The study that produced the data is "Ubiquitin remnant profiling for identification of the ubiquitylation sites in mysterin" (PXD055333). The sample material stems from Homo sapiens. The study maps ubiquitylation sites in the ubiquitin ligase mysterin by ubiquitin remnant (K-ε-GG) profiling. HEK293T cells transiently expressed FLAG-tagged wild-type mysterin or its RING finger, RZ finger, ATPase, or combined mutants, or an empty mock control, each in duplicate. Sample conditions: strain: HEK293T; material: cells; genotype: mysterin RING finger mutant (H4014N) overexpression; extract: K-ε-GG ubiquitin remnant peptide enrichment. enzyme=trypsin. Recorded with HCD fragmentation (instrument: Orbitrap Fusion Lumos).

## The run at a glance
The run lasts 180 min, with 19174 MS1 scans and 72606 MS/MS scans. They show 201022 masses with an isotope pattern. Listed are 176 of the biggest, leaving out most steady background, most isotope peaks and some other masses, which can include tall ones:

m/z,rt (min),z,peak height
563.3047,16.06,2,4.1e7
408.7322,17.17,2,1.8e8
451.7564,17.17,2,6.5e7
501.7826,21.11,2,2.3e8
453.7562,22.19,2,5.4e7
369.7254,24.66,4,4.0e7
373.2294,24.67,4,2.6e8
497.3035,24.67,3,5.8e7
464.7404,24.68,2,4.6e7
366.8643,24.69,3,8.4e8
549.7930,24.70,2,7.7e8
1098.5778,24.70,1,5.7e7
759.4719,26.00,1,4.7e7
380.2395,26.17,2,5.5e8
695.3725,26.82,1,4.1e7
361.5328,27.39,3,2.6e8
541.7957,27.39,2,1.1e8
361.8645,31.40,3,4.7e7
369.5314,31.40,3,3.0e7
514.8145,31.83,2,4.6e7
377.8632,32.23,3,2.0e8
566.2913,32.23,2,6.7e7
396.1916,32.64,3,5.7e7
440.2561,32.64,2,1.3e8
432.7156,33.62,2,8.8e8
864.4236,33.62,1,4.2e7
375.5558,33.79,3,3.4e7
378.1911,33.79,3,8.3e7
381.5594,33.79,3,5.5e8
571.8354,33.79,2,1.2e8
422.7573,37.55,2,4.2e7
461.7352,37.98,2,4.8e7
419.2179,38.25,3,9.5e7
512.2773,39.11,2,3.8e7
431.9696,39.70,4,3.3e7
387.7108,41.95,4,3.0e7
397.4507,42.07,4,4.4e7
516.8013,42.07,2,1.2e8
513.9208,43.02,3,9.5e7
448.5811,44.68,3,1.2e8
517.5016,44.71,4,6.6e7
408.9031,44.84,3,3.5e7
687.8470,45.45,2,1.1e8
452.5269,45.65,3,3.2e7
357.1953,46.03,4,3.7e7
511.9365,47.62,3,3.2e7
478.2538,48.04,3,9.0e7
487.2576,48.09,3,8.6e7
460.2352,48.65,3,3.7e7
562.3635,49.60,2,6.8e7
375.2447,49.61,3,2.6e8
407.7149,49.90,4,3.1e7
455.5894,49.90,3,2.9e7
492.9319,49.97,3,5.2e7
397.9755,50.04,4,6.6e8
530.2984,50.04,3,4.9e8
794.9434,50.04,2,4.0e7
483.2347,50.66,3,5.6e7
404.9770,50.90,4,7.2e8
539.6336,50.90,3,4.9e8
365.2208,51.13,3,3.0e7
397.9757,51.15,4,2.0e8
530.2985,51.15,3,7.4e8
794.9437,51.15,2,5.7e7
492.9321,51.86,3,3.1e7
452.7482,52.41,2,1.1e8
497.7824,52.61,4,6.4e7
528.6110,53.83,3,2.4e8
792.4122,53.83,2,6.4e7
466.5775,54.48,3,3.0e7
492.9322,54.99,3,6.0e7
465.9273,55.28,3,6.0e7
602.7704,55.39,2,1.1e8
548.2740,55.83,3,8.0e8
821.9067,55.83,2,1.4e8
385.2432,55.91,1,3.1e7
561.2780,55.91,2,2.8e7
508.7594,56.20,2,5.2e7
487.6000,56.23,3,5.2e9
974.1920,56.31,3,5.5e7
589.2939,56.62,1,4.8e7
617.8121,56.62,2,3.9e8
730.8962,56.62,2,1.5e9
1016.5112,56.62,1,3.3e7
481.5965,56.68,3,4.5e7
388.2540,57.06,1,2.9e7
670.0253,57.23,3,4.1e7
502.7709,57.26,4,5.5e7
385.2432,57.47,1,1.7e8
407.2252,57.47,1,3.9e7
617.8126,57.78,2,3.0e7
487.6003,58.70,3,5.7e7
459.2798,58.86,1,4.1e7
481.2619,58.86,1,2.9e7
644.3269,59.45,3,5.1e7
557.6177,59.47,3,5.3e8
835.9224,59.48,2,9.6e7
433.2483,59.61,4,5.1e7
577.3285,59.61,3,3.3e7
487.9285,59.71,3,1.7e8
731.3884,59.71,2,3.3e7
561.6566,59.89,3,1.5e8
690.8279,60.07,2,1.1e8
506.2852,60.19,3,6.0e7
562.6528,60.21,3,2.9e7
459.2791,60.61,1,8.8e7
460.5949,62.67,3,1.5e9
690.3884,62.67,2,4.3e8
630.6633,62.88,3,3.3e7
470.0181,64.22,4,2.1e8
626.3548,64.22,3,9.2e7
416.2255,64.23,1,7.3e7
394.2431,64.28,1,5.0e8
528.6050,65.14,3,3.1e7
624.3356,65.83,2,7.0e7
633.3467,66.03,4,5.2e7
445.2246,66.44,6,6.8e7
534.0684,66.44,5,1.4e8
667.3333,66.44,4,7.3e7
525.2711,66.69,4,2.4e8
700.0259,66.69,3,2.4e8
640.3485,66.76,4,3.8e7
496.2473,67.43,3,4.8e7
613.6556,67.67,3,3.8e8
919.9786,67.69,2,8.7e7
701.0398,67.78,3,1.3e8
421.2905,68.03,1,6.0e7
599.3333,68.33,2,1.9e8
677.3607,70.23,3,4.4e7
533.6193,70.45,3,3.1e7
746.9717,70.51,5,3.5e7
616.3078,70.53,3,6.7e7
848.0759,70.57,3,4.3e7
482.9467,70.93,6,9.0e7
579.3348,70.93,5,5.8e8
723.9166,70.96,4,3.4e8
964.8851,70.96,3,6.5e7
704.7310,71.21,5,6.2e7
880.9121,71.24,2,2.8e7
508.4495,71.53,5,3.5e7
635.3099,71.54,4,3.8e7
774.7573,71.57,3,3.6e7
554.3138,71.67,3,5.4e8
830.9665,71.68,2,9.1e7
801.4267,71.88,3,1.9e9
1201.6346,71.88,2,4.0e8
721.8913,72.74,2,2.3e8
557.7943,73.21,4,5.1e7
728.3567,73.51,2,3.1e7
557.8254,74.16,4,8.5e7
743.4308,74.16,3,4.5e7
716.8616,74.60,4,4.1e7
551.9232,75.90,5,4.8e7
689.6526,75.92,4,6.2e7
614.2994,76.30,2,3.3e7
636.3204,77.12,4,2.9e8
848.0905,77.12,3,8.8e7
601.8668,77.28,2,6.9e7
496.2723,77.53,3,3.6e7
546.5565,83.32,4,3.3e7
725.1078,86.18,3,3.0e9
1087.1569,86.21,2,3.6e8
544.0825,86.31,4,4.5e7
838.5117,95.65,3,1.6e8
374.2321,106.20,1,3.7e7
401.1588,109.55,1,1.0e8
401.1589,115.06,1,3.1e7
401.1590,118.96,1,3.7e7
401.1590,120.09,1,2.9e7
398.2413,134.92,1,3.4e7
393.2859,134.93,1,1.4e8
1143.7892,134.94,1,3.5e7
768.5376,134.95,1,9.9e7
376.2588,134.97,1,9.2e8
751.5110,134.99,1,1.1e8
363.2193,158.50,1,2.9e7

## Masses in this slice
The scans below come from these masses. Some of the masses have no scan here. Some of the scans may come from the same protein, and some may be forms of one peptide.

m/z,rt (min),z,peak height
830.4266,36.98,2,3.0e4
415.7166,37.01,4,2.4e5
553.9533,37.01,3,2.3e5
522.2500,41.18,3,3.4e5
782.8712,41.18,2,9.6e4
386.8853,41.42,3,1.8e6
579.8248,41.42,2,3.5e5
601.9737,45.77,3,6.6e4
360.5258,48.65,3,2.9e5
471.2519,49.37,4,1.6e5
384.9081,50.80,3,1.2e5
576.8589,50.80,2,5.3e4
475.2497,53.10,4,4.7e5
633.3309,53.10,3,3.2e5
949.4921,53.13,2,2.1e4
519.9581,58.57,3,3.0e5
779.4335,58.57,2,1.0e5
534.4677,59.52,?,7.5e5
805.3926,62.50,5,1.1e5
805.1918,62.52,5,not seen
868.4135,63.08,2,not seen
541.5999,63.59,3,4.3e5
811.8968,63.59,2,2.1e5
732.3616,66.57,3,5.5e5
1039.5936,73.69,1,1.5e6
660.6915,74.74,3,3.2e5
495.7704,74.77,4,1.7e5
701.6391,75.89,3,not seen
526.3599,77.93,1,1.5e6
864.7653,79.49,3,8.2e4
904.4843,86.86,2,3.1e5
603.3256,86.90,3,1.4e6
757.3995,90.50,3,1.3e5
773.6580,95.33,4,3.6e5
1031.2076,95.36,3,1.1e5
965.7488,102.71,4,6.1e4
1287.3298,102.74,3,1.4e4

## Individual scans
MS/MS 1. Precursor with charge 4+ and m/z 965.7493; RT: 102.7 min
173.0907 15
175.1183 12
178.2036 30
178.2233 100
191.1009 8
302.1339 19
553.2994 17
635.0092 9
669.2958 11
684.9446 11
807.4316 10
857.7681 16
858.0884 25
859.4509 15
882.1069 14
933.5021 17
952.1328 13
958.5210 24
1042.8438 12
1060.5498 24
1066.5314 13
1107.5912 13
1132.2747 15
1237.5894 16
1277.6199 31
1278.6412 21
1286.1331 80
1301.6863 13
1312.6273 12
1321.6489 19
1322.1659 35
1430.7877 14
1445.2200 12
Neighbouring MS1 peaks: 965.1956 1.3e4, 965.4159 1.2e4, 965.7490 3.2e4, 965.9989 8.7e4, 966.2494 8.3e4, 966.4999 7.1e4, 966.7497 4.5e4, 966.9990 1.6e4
Interpreted peaks: 175.1183 -> y1 +R; 1301.6863 -> y10; 807.4316 -> y13^2+ +ALQ; 1286.1331 -> y22^2+; 1321.6489 -> y23^2+ +A; 173.0907 -> b2 +TA; 302.1339 -> b3 +E; 859.4509 -> b8; 958.5210 -> b9 +V; 1277.6199 -> y22-17^2+
Peptide: TAELSPFIVFIAPTDQGTQTEALQQLQK(+114.04)DSEAIR 90%
Source protein: 55 kDa erythrocyte membrane protein (MPP1, Q00013)

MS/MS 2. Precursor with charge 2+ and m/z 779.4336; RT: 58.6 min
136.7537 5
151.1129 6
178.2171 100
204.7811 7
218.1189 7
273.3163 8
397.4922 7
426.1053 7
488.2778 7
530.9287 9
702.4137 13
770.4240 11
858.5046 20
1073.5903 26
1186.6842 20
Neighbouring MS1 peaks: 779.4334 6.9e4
Interpreted peaks: 488.2778 -> y4; 702.4137 -> y6 +TL; 858.5046 -> y8 +GV; 1073.5903 -> y10 +SQ; 1186.6842 -> y11 +L; 770.4240 -> p-18^2+
Peptide: EK(+114.04)LSQGVTLVVDR 90%
Source protein: Thymidylate kinase (DTYMK, P23919)

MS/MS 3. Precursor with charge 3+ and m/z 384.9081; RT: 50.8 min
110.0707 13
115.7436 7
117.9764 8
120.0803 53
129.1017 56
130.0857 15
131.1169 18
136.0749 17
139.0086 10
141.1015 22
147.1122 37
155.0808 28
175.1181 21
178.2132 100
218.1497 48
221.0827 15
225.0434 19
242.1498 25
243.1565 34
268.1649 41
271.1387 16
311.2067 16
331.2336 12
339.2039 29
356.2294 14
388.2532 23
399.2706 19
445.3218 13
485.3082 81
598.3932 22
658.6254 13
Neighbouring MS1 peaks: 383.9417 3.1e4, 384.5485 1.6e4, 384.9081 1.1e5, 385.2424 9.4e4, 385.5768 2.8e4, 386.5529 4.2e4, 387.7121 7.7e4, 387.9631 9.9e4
Interpreted peaks: 147.1122 -> y1 +K; 218.1497 -> y2 +A; 331.2336 -> y3 +I; 388.2532 -> y4 +G; 485.3082 -> y5 +P; 243.1565 -> y5^2+; 598.3932 -> y6 +L; 242.1498 -> b2 +IQ; 129.1017 -> y1-18; 130.0857 -> y1-17; 268.1649 -> internal LPG; 339.2039 -> internal PGIA
Peptide: IQAK(+114.04)LPGIAK 99%
Source protein: Reticulon-3 (RTN3, O95197)

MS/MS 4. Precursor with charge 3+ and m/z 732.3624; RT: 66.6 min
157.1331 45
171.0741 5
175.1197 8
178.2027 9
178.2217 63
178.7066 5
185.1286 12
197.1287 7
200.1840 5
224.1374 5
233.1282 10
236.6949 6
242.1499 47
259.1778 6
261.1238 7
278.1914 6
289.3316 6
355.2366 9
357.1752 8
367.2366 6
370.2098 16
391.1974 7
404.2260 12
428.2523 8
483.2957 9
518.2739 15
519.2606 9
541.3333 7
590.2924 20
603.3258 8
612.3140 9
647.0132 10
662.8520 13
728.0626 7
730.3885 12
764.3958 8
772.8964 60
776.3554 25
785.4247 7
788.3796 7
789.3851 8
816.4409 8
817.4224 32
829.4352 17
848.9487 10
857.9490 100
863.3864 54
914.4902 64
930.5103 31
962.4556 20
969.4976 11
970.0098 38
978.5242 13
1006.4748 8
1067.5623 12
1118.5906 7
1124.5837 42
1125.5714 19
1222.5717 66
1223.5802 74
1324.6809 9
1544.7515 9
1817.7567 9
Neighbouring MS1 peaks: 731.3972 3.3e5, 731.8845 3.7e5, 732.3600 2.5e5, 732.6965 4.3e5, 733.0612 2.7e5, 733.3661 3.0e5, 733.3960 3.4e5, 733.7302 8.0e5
Interpreted peaks: 175.1197 -> y1 +R; 404.2260 -> y4 +AAS; 590.2924 -> y6 +AD; 776.3554 -> y8 +GE; 863.3864 -> y9 +S; 962.4556 -> y10 +V; 1222.5717 -> y12 +PY; 185.1286 -> b2 +AI; 242.1499 -> b3 +G; 357.1752 -> b4 +D; 788.3796 -> y14-17^2+; 224.1374 -> b3-18; 157.1331 -> a2; 518.2739 -> internal FQK(+114.04); 1223.5802 -> y12 13C
Peptide: AIGDVFQK(+114.04)PYVSGEADAASR 99%
Source protein: Protein phosphatase 1F (PPM1F, P49593)

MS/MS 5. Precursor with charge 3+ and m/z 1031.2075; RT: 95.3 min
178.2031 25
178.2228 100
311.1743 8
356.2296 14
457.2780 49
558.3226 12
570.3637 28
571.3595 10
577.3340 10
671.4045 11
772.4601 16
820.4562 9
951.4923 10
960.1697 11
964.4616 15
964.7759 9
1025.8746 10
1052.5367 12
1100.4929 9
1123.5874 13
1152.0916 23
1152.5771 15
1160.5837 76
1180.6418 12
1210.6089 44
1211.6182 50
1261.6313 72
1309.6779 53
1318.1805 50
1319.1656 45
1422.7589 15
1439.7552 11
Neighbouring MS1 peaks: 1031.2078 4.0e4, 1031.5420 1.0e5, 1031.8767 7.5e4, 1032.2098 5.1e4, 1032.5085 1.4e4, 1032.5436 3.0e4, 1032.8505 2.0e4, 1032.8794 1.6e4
Interpreted peaks: 577.3340 -> y5; 820.4562 -> y8 +SGV; 951.4923 -> y9 +M; 1052.5367 -> y10 +T; 1123.5874 -> y11 +A; 1210.6089 -> y12 +S; 1309.6779 -> y13 +V; 1422.7589 -> y14 +L; 1160.5837 -> y22^2+; 1261.6313 -> y24^2+ +TT; 1318.1805 -> y25^2+ +L; 457.2780 -> b3 +TLK(+114.04); 570.3637 -> b4 +L; 671.4045 -> b5 +T; 772.4601 -> b6 +T; 1152.0916 -> y22-17^2+; 356.2296 -> internal LK(+114.04); 558.3226 -> internal K(+114.04)LTT; 1211.6182 -> y12 13C
Peptide: TLK(+114.04)LTTPTYGDLNHLVSATMSGVTTSLR 90%
Source protein: Tubulin beta-6 chain (TUBB6, Q9BUF5)

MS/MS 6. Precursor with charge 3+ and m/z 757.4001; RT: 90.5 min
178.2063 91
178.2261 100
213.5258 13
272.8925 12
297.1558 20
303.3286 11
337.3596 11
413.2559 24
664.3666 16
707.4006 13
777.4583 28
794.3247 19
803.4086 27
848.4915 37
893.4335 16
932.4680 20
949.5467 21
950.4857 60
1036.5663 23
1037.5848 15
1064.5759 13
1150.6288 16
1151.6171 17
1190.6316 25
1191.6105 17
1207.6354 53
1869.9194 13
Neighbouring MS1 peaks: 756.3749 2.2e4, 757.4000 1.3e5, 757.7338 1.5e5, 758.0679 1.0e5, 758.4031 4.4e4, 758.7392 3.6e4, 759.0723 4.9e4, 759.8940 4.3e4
Interpreted peaks: 664.3666 -> y5; 777.4583 -> y6 +I; 848.4915 -> y7 +A; 949.5467 -> y8 +T; 1036.5663 -> y9 +S; 1150.6288 -> y10 +N; 1207.6354 -> y11 +G; 413.2559 -> b3 +GLK(+114.04); 803.4086 -> b7; 950.4857 -> b8 +F; 932.4680 -> b17^2+
Peptide: GLK(+114.04)MASTFIGNSTAIQELFK 99%
Source protein: Tubulin beta-6 chain (TUBB6, Q9BUF5)

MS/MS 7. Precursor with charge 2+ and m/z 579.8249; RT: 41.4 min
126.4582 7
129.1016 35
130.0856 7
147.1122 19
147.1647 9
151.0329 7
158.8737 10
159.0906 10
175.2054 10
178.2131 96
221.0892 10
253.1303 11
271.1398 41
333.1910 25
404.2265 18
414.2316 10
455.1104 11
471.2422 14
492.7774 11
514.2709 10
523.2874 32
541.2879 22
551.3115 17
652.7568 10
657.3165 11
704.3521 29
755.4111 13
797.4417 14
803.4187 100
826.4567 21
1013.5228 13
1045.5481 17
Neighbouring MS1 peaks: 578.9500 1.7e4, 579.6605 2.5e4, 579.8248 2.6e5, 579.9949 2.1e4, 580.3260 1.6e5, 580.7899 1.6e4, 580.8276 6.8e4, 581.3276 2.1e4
Interpreted peaks: 147.1122 -> y1 +K; 333.1910 -> y2 +W; 404.2265 -> y3 +A; 541.2879 -> y4 +H; 704.3521 -> y5 +Y; 803.4187 -> y6 +V; 1045.5481 -> y7 +K(+114.04); 523.2874 -> y7^2+; 755.4111 -> b5; 826.4567 -> b6 +A; 129.1016 -> y1-18; 130.0856 -> y1-17; 159.0906 -> imm. W
Peptide: LK(+114.04)VYHAWK 99%
Source protein: Unconventional myosin-VI (MYO6, Q9UM54)

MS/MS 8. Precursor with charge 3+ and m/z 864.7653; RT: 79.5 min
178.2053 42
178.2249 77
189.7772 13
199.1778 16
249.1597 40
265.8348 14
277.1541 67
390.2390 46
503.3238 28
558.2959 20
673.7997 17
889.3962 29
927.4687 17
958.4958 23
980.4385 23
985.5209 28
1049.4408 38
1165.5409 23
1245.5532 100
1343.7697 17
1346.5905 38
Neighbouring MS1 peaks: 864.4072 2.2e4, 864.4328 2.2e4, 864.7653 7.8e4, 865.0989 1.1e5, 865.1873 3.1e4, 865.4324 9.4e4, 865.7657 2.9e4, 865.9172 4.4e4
Interpreted peaks: 558.2959 -> y5; 889.3962 -> y8 +SED; 1049.4408 -> y9 +C(+57.02); 1245.5532 -> y11 +PV; 1346.5905 -> y12 +T; 673.7997 -> y12^2+; 277.1541 -> b2 +YL; 390.2390 -> b3 +I; 503.3238 -> b4 +L; 980.4385 -> y16-17^2+; 249.1597 -> a2
Peptide: YLILLQEMK(+114.04)TPVC(+57.02)SEDQGPTR 90%
Source protein: TBC1 domain family member 2B (TBC1D2B, Q9UPU7)

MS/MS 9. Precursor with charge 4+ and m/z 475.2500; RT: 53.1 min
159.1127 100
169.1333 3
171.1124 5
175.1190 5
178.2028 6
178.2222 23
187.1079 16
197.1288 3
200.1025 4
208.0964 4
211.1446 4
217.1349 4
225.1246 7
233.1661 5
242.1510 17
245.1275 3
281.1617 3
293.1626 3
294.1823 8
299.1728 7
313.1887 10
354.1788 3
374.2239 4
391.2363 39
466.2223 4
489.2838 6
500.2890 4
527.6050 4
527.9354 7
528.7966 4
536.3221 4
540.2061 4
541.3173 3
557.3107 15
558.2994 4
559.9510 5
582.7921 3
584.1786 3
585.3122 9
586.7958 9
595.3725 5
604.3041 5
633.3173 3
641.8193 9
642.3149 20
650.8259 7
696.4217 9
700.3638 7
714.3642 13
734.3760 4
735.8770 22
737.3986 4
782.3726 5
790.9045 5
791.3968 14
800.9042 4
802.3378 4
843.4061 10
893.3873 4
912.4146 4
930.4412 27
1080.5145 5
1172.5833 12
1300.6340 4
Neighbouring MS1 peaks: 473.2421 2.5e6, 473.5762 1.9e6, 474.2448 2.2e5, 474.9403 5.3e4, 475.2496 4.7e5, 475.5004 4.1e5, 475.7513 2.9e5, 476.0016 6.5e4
Interpreted peaks: 294.1823 -> y2 +FK; 391.2363 -> y3 +P; 585.3122 -> y5 +GH; 293.1626 -> y5^2+; 714.3642 -> y6 +E; 843.4061 -> y7 +E; 930.4412 -> y8 +S; 1172.5833 -> y9 +K(+114.04); 586.7958 -> y9^2+; 1300.6340 -> y10 +Q; 650.8259 -> y10^2+; 700.3638 -> y11^2+ +V; 735.8770 -> y12^2+ +A; 187.1079 -> b2 +SV; 912.4146 -> y8-18; 641.8193 -> y10-18^2+; 642.3149 -> y10-17^2+; 790.9045 -> y13-18^2+; 791.3968 -> y13-17^2+; 159.1127 -> a2; 171.1124 -> internal AV; 200.1025 -> internal QA; 242.1510 -> internal IQ; 299.1728 -> internal QAV; 313.1887 -> internal IQA; 541.3173 -> internal AVQK(+114.04); 557.3107 -> internal VQK(+114.04)S
Peptide: SVIQAVQK(+114.04)SEEGHPFK 99%
Source protein: Reticulon-3 (RTN3, O95197)

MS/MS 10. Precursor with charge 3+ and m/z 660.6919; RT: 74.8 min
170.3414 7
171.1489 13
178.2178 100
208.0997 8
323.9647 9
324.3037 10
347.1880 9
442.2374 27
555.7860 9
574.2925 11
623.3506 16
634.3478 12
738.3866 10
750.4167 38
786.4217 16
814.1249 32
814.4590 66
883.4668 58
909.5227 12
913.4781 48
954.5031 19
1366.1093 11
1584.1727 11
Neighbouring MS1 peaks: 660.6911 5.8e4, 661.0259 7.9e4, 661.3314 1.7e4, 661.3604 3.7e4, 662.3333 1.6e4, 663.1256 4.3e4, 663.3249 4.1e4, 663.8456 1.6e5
Interpreted peaks: 623.3506 -> y4; 786.4217 -> y5 +Y; 883.4668 -> y6 +P; 442.2374 -> y6^2+; 954.5031 -> y7 +A; 750.4167 -> b7; 913.4781 -> b8 +Y
Peptide: LHVTALDYLAPYAK(+114.04)YK 75% or LHVTALDYLAPYAKYK(+114.04) 15%
Source protein: 60S ribosome subunit biogenesis protein NIP7 homolog (NIP7, Q9Y221)

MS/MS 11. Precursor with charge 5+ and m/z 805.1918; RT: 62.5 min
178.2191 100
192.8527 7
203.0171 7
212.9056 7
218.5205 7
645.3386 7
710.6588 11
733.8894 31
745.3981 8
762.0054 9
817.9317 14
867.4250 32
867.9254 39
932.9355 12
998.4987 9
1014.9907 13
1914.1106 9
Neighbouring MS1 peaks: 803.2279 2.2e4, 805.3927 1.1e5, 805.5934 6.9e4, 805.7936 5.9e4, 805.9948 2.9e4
Interpreted peaks: 733.8894 -> y13^2+; 817.9317 -> y15^2+ +PA; 645.3386 -> b12^2+; 745.3981 -> b14^2+ +VT; 867.4250 -> b16^2+ +ED; 932.9355 -> b17^2+ +M; 867.9254 -> b16^2+ 13C
Peptide: SRPEAVSHPLNTVTEDMYTN(+0.98)GSPAPGSPAQVK(+114.04)GQEVR 60%
Source protein: 55 kDa erythrocyte membrane protein (MPP1, Q00013), if the peptide is right

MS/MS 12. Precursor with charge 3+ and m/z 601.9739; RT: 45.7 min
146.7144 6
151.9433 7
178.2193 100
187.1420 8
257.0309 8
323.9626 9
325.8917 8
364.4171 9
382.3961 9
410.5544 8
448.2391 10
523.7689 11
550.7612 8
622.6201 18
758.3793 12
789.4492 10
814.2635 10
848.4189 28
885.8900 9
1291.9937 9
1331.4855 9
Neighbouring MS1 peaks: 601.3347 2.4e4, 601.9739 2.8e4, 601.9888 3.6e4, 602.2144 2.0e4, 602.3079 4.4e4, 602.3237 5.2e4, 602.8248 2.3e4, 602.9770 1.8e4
Interpreted peaks: 448.2391 -> y4; 789.4492 -> y6 +K(+114.04)V; 523.7689 -> y8^2+ +PC(+57.02); 758.3793 -> b7; 187.1420 -> a2
Peptide: LTYHGVSPC(+57.02)K(+114.04)VTAEK 60%
Source protein: E3 ubiquitin-protein ligase RNF14 (RNF14, Q9UBS8), if the peptide is right

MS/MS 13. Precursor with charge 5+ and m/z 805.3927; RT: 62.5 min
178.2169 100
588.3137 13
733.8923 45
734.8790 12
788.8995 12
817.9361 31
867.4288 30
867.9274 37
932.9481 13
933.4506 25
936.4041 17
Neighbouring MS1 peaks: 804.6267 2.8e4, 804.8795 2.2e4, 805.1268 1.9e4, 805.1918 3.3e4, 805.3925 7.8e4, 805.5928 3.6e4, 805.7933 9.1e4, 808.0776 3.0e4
Interpreted peaks: 588.3137 -> y5; 733.8923 -> y13^2+; 817.9361 -> y15^2+ +PA; 867.4288 -> b16^2+; 932.9481 -> b17^2+ +M; 867.9274 -> b16^2+ 13C; 933.4506 -> b17^2+ 13C
Peptide: SRPEAVSHPLNTVTEDMYTN(+0.98)GSPAPGSPAQVK(+114.04)GQEVR via the M+1 peak 55%
Source protein: 55 kDa erythrocyte membrane protein (MPP1, Q00013), if the peptide is right

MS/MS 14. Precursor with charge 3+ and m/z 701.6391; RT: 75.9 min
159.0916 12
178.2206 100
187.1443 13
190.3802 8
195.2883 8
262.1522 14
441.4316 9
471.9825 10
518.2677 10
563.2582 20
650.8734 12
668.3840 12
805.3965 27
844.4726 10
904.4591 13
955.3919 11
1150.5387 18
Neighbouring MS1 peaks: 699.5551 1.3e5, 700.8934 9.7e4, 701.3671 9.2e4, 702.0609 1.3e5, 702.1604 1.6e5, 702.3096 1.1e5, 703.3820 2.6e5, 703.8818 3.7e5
Interpreted peaks: 262.1522 -> y2 +SR; 563.2582 -> y4 +WD; 805.3965 -> y5 +K(+114.04); 904.4591 -> y6 +V; 1150.5387 -> y8 +DM; 159.0916 -> imm. W
Peptide: WEYC(+57.02)NSLDMVK(+114.04)WDSR 90%
Source protein: TBC1 domain family member 2B (TBC1D2B, Q9UPU7)

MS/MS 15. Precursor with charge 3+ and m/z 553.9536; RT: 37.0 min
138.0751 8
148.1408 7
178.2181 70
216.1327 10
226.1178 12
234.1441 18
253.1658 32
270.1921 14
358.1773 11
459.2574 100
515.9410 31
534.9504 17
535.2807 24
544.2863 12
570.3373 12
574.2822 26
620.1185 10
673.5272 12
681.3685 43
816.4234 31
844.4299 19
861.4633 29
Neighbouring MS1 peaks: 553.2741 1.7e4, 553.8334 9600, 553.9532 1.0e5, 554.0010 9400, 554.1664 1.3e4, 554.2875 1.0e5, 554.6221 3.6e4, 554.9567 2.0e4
Interpreted peaks: 234.1441 -> y2 +SK; 459.2574 -> y4 +PQ; 574.2822 -> y5 +D; 816.4234 -> y6 +K(+114.04); 270.1921 -> b2 +IR; 681.3685 -> b6; 844.4299 -> b7 +Y; 216.1327 -> y2-18; 253.1658 -> b2-17; 535.2807 -> b8-17^2+; 226.1178 -> internal PQ
Peptide: IRPADQYK(+114.04)DPQSK 99%
Source protein: Unconventional myosin-VI (MYO6, Q9UM54)

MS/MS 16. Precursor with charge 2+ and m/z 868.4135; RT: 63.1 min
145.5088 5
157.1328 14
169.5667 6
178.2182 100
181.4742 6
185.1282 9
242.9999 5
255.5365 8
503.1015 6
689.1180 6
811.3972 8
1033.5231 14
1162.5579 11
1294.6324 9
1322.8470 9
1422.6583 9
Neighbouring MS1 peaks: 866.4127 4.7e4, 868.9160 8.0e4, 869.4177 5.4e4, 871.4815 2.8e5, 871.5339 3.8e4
Interpreted peaks: 1033.5231 -> y7; 1162.5579 -> y8 +E; 1422.6583 -> y10 +EM; 185.1282 -> b2 +AL; 157.1328 -> a2
Peptide: ALEEMESK(+114.04)EWLEK 80% or ALEEMESKEWLEK(+114.04) 5%
Source protein: E3 ubiquitin-protein ligase RNF14 (RNF14, Q9UBS8)

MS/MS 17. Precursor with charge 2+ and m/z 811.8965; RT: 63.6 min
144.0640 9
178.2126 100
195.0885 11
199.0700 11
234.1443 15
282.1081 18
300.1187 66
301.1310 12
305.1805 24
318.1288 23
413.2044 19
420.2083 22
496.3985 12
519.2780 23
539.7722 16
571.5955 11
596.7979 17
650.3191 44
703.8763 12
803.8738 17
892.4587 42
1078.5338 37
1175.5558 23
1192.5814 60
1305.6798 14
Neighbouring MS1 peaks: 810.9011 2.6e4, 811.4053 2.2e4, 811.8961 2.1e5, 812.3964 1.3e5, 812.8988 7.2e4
Interpreted peaks: 234.1443 -> y2 +SK; 305.1805 -> y3 +A; 420.2083 -> y4 +D; 519.2780 -> y5 +V; 650.3191 -> y6 +M; 892.4587 -> y7 +K(+114.04); 1078.5338 -> y8 +W; 539.7722 -> y8^2+; 1192.5814 -> y9 +N; 596.7979 -> y9^2+; 1305.6798 -> y10 +L; 318.1288 -> b3 +DTT; 1175.5558 -> y9-17; 199.0700 -> b2-18; 300.1187 -> b3-18; 413.2044 -> b4-18; 301.1310 -> internal NW
Peptide: DTTLNWK(+114.04)MVDASK 99%
Source protein: Thymidylate kinase (DTYMK, P23919)

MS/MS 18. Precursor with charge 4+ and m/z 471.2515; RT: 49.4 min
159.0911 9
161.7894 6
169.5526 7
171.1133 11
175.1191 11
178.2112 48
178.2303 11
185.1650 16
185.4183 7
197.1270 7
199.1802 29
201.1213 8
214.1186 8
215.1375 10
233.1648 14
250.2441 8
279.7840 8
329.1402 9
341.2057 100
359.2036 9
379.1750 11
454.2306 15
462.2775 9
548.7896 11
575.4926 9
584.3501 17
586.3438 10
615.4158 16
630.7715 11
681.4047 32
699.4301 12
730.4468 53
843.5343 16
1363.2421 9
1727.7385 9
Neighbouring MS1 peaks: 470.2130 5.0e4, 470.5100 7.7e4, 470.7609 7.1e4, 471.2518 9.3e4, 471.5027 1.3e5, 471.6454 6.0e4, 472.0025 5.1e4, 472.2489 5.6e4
Interpreted peaks: 175.1191 -> y1 +R; 359.2036 -> y3 +PS; 584.3501 -> y5 +PK; 681.4047 -> y6 +P; 341.2057 -> y6^2+; 171.1133 -> b2 +LG
Peptide: LGETQK(+114.04)AMLDPPKPSR 90%
Source protein: E3 ubiquitin-protein ligase RNF25 (RNF25, Q96BH1)

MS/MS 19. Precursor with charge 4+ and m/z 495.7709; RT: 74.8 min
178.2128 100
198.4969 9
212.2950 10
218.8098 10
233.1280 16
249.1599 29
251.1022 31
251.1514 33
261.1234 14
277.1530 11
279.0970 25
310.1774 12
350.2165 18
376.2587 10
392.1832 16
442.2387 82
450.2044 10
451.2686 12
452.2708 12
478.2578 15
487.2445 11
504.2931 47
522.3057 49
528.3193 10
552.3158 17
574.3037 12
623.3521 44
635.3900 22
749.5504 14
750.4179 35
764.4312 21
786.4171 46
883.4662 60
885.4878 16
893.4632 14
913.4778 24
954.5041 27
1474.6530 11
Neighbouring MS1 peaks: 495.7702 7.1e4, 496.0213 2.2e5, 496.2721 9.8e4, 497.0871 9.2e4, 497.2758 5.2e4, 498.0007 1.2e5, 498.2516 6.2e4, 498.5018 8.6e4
Interpreted peaks: 310.1774 -> y2 +YK; 552.3158 -> y3 +K(+114.04); 623.3521 -> y4 +A; 786.4171 -> y5 +Y; 883.4662 -> y6 +P; 442.2387 -> y6^2+; 954.5041 -> y7 +A; 251.1514 -> b2 +LH; 350.2165 -> b3 +V; 451.2686 -> b4 +T; 522.3057 -> b5 +A; 635.3900 -> b6 +L; 750.4179 -> b7 +D; 913.4778 -> b8 +Y; 504.2931 -> b5-18; 885.4878 -> a8; 233.1280 -> internal PY-28; 249.1599 -> internal YL-28; 251.1022 -> internal DY-28; 261.1234 -> internal PY; 277.1530 -> internal YL; 279.0970 -> internal DY; 392.1832 -> internal LDY; 574.3037 -> internal PYAK(+114.04)
Peptide: LHVTALDYLAPYAK(+114.04)YK 99%
Source protein: 60S ribosome subunit biogenesis protein NIP7 homolog (NIP7, Q9Y221)

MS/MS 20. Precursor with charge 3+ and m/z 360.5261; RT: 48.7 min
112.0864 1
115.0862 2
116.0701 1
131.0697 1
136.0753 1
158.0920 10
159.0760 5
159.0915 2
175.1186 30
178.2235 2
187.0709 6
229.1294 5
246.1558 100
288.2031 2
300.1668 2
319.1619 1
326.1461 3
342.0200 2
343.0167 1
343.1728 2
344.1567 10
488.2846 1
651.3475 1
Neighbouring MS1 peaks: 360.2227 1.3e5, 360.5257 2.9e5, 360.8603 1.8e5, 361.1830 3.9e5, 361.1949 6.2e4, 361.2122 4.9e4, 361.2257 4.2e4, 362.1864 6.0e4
Interpreted peaks: 175.1186 -> y1 +R; 288.2031 -> y2 +L; 488.2846 -> y4 +AE; 651.3475 -> y5 +Y; 158.0920 -> y1-17; 112.0864 -> imm. R-17; 136.0753 -> imm. Y; 159.0915 -> imm. W
Peptide: WK(+114.04)YAELR 98%
Source protein: Unconventional myosin-VI (MYO6, Q9UM54)

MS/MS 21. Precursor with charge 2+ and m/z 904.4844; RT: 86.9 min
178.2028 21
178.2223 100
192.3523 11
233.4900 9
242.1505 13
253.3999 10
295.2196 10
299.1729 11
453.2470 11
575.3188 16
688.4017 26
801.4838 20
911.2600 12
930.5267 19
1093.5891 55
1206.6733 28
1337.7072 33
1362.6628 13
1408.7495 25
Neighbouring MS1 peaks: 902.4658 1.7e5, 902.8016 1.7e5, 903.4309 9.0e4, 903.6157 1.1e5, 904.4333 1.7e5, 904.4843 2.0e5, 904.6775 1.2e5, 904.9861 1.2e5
Interpreted peaks: 575.3188 -> y4; 688.4017 -> y5 +I; 801.4838 -> y6 +L; 930.5267 -> y7 +E; 1093.5891 -> y8 +Y; 1206.6733 -> y9 +L; 1337.7072 -> y10 +M; 1408.7495 -> y11 +A; 242.1505 -> b3 +AGL; 299.1729 -> b4 +G; 453.2470 -> b6-18
Peptide: AGLGTAMLYELIEK(+114.04)GK 98%
Source protein: E3 ubiquitin-protein ligase RNF25 (RNF25, Q96BH1)

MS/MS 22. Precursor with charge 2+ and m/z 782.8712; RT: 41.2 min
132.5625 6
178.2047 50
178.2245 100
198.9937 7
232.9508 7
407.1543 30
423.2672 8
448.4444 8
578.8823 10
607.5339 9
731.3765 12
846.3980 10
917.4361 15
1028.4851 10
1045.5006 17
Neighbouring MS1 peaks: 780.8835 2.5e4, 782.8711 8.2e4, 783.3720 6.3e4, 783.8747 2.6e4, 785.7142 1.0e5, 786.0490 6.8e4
Interpreted peaks: 731.3765 -> y5; 846.3980 -> y6 +D; 917.4361 -> y7 +A; 1045.5006 -> y8 +Q; 407.1543 -> b3 +NEY; 1028.4851 -> y8-17
Peptide: NEYLQADEANK(+114.04)R 90%
Source protein: E3 ubiquitin-protein ligase RNF14 (RNF14, Q9UBS8)

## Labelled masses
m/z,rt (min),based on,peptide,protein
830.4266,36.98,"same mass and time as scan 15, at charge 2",IRPADQYK(+114.04)DPQSK,MYO6
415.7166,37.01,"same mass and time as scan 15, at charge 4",IRPADQYK(+114.04)DPQSK,MYO6
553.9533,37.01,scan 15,IRPADQYK(+114.04)DPQSK,MYO6
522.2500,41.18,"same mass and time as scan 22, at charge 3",NEYLQADEANK(+114.04)R,RNF14
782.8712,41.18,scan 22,NEYLQADEANK(+114.04)R,RNF14
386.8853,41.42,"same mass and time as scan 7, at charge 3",LK(+114.04)VYHAWK,MYO6
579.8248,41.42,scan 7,LK(+114.04)VYHAWK,MYO6
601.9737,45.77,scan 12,LTYHGVSPC(+57.02)K(+114.04)VTAEK (uncertain),"RNF14, if the peptide is right"
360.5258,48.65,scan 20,WK(+114.04)YAELR,MYO6
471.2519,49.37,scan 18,LGETQK(+114.04)AMLDPPKPSR,RNF25
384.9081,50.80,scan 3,IQAK(+114.04)LPGIAK,RTN3
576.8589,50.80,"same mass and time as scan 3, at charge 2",IQAK(+114.04)LPGIAK,RTN3
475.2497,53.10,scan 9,SVIQAVQK(+114.04)SEEGHPFK,RTN3
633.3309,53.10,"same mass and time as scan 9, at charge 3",SVIQAVQK(+114.04)SEEGHPFK,RTN3
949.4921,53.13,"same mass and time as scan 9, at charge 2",SVIQAVQK(+114.04)SEEGHPFK,RTN3
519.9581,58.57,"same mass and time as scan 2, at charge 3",EK(+114.04)LSQGVTLVVDR,DTYMK
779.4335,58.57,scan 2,EK(+114.04)LSQGVTLVVDR,DTYMK
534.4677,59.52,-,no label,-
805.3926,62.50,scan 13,SRPEAVSHPLNTVTEDMYTN(+0.98)GSPAPGSPAQVK(+114.04)GQEVR via the M+1 peak (uncertain),"MPP1, if the peptide is right"
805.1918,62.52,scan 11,SRPEAVSHPLNTVTEDMYTN(+0.98)GSPAPGSPAQVK(+114.04)GQEVR (uncertain),"MPP1, if the peptide is right"
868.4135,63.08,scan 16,ALEEMESK(+114.04)EWLEK (site uncertain),RNF14
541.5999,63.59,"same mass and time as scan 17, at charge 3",DTTLNWK(+114.04)MVDASK,DTYMK
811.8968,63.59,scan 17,DTTLNWK(+114.04)MVDASK,DTYMK
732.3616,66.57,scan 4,AIGDVFQK(+114.04)PYVSGEADAASR,PPM1F
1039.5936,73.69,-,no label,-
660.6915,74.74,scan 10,LHVTALDYLAPYAK(+114.04)YK (site uncertain),NIP7
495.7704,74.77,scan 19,LHVTALDYLAPYAK(+114.04)YK,NIP7
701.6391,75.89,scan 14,WEYC(+57.02)NSLDMVK(+114.04)WDSR,TBC1D2B
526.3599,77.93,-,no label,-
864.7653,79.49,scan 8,YLILLQEMK(+114.04)TPVC(+57.02)SEDQGPTR,TBC1D2B
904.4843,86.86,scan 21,AGLGTAMLYELIEK(+114.04)GK,RNF25
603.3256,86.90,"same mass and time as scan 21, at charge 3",AGLGTAMLYELIEK(+114.04)GK,RNF25
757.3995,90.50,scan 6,GLK(+114.04)MASTFIGNSTAIQELFK,TUBB6
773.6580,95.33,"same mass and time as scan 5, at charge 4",TLK(+114.04)LTTPTYGDLNHLVSATMSGVTTSLR,TUBB6
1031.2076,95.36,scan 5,TLK(+114.04)LTTPTYGDLNHLVSATMSGVTTSLR,TUBB6
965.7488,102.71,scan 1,TAELSPFIVFIAPTDQGTQTEALQQLQK(+114.04)DSEAIR,MPP1
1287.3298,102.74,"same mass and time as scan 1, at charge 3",TAELSPFIVFIAPTDQGTQTEALQQLQK(+114.04)DSEAIR,MPP1

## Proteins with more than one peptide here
- Scans 2 and 17: 2 peptides of Thymidylate kinase (DTYMK, P23919). These scans cover residues 85-97 and 170-182 of its 212 residues.
- Scans 3 and 9: 2 peptides of Reticulon-3 (RTN3, O95197). These scans cover residues 898-913 and 1019-1028 of its 1032 residues.
- Scans 5 and 6: 2 peptides of Tubulin beta-6 chain (TUBB6, Q9BUF5). These scans cover residues 214-241 and 360-379 of its 446 residues.
- Scans 7, 15 and 20: 3 peptides of Unconventional myosin-VI (MYO6, Q9UM54). These scans cover residues 1089-1095, 1118-1125 and 1185-1197 of its 1294 residues.
- Scans 8 and 14: 2 peptides of TBC1 domain family member 2B (TBC1D2B, Q9UPU7). These scans cover residues 139-153 and 542-562 of its 963 residues.
- Scans 16 and 22: 2 peptides of E3 ubiquitin-protein ligase RNF14 (RNF14, Q9UBS8). These scans cover residues 362-373 and 387-399 of its 474 residues. Scan 12 may belong here too.
- Scans 18 and 21: 2 peptides of E3 ubiquitin-protein ligase RNF25 (RNF25, Q96BH1). These scans cover residues 107-122 and 329-344 of its 459 residues.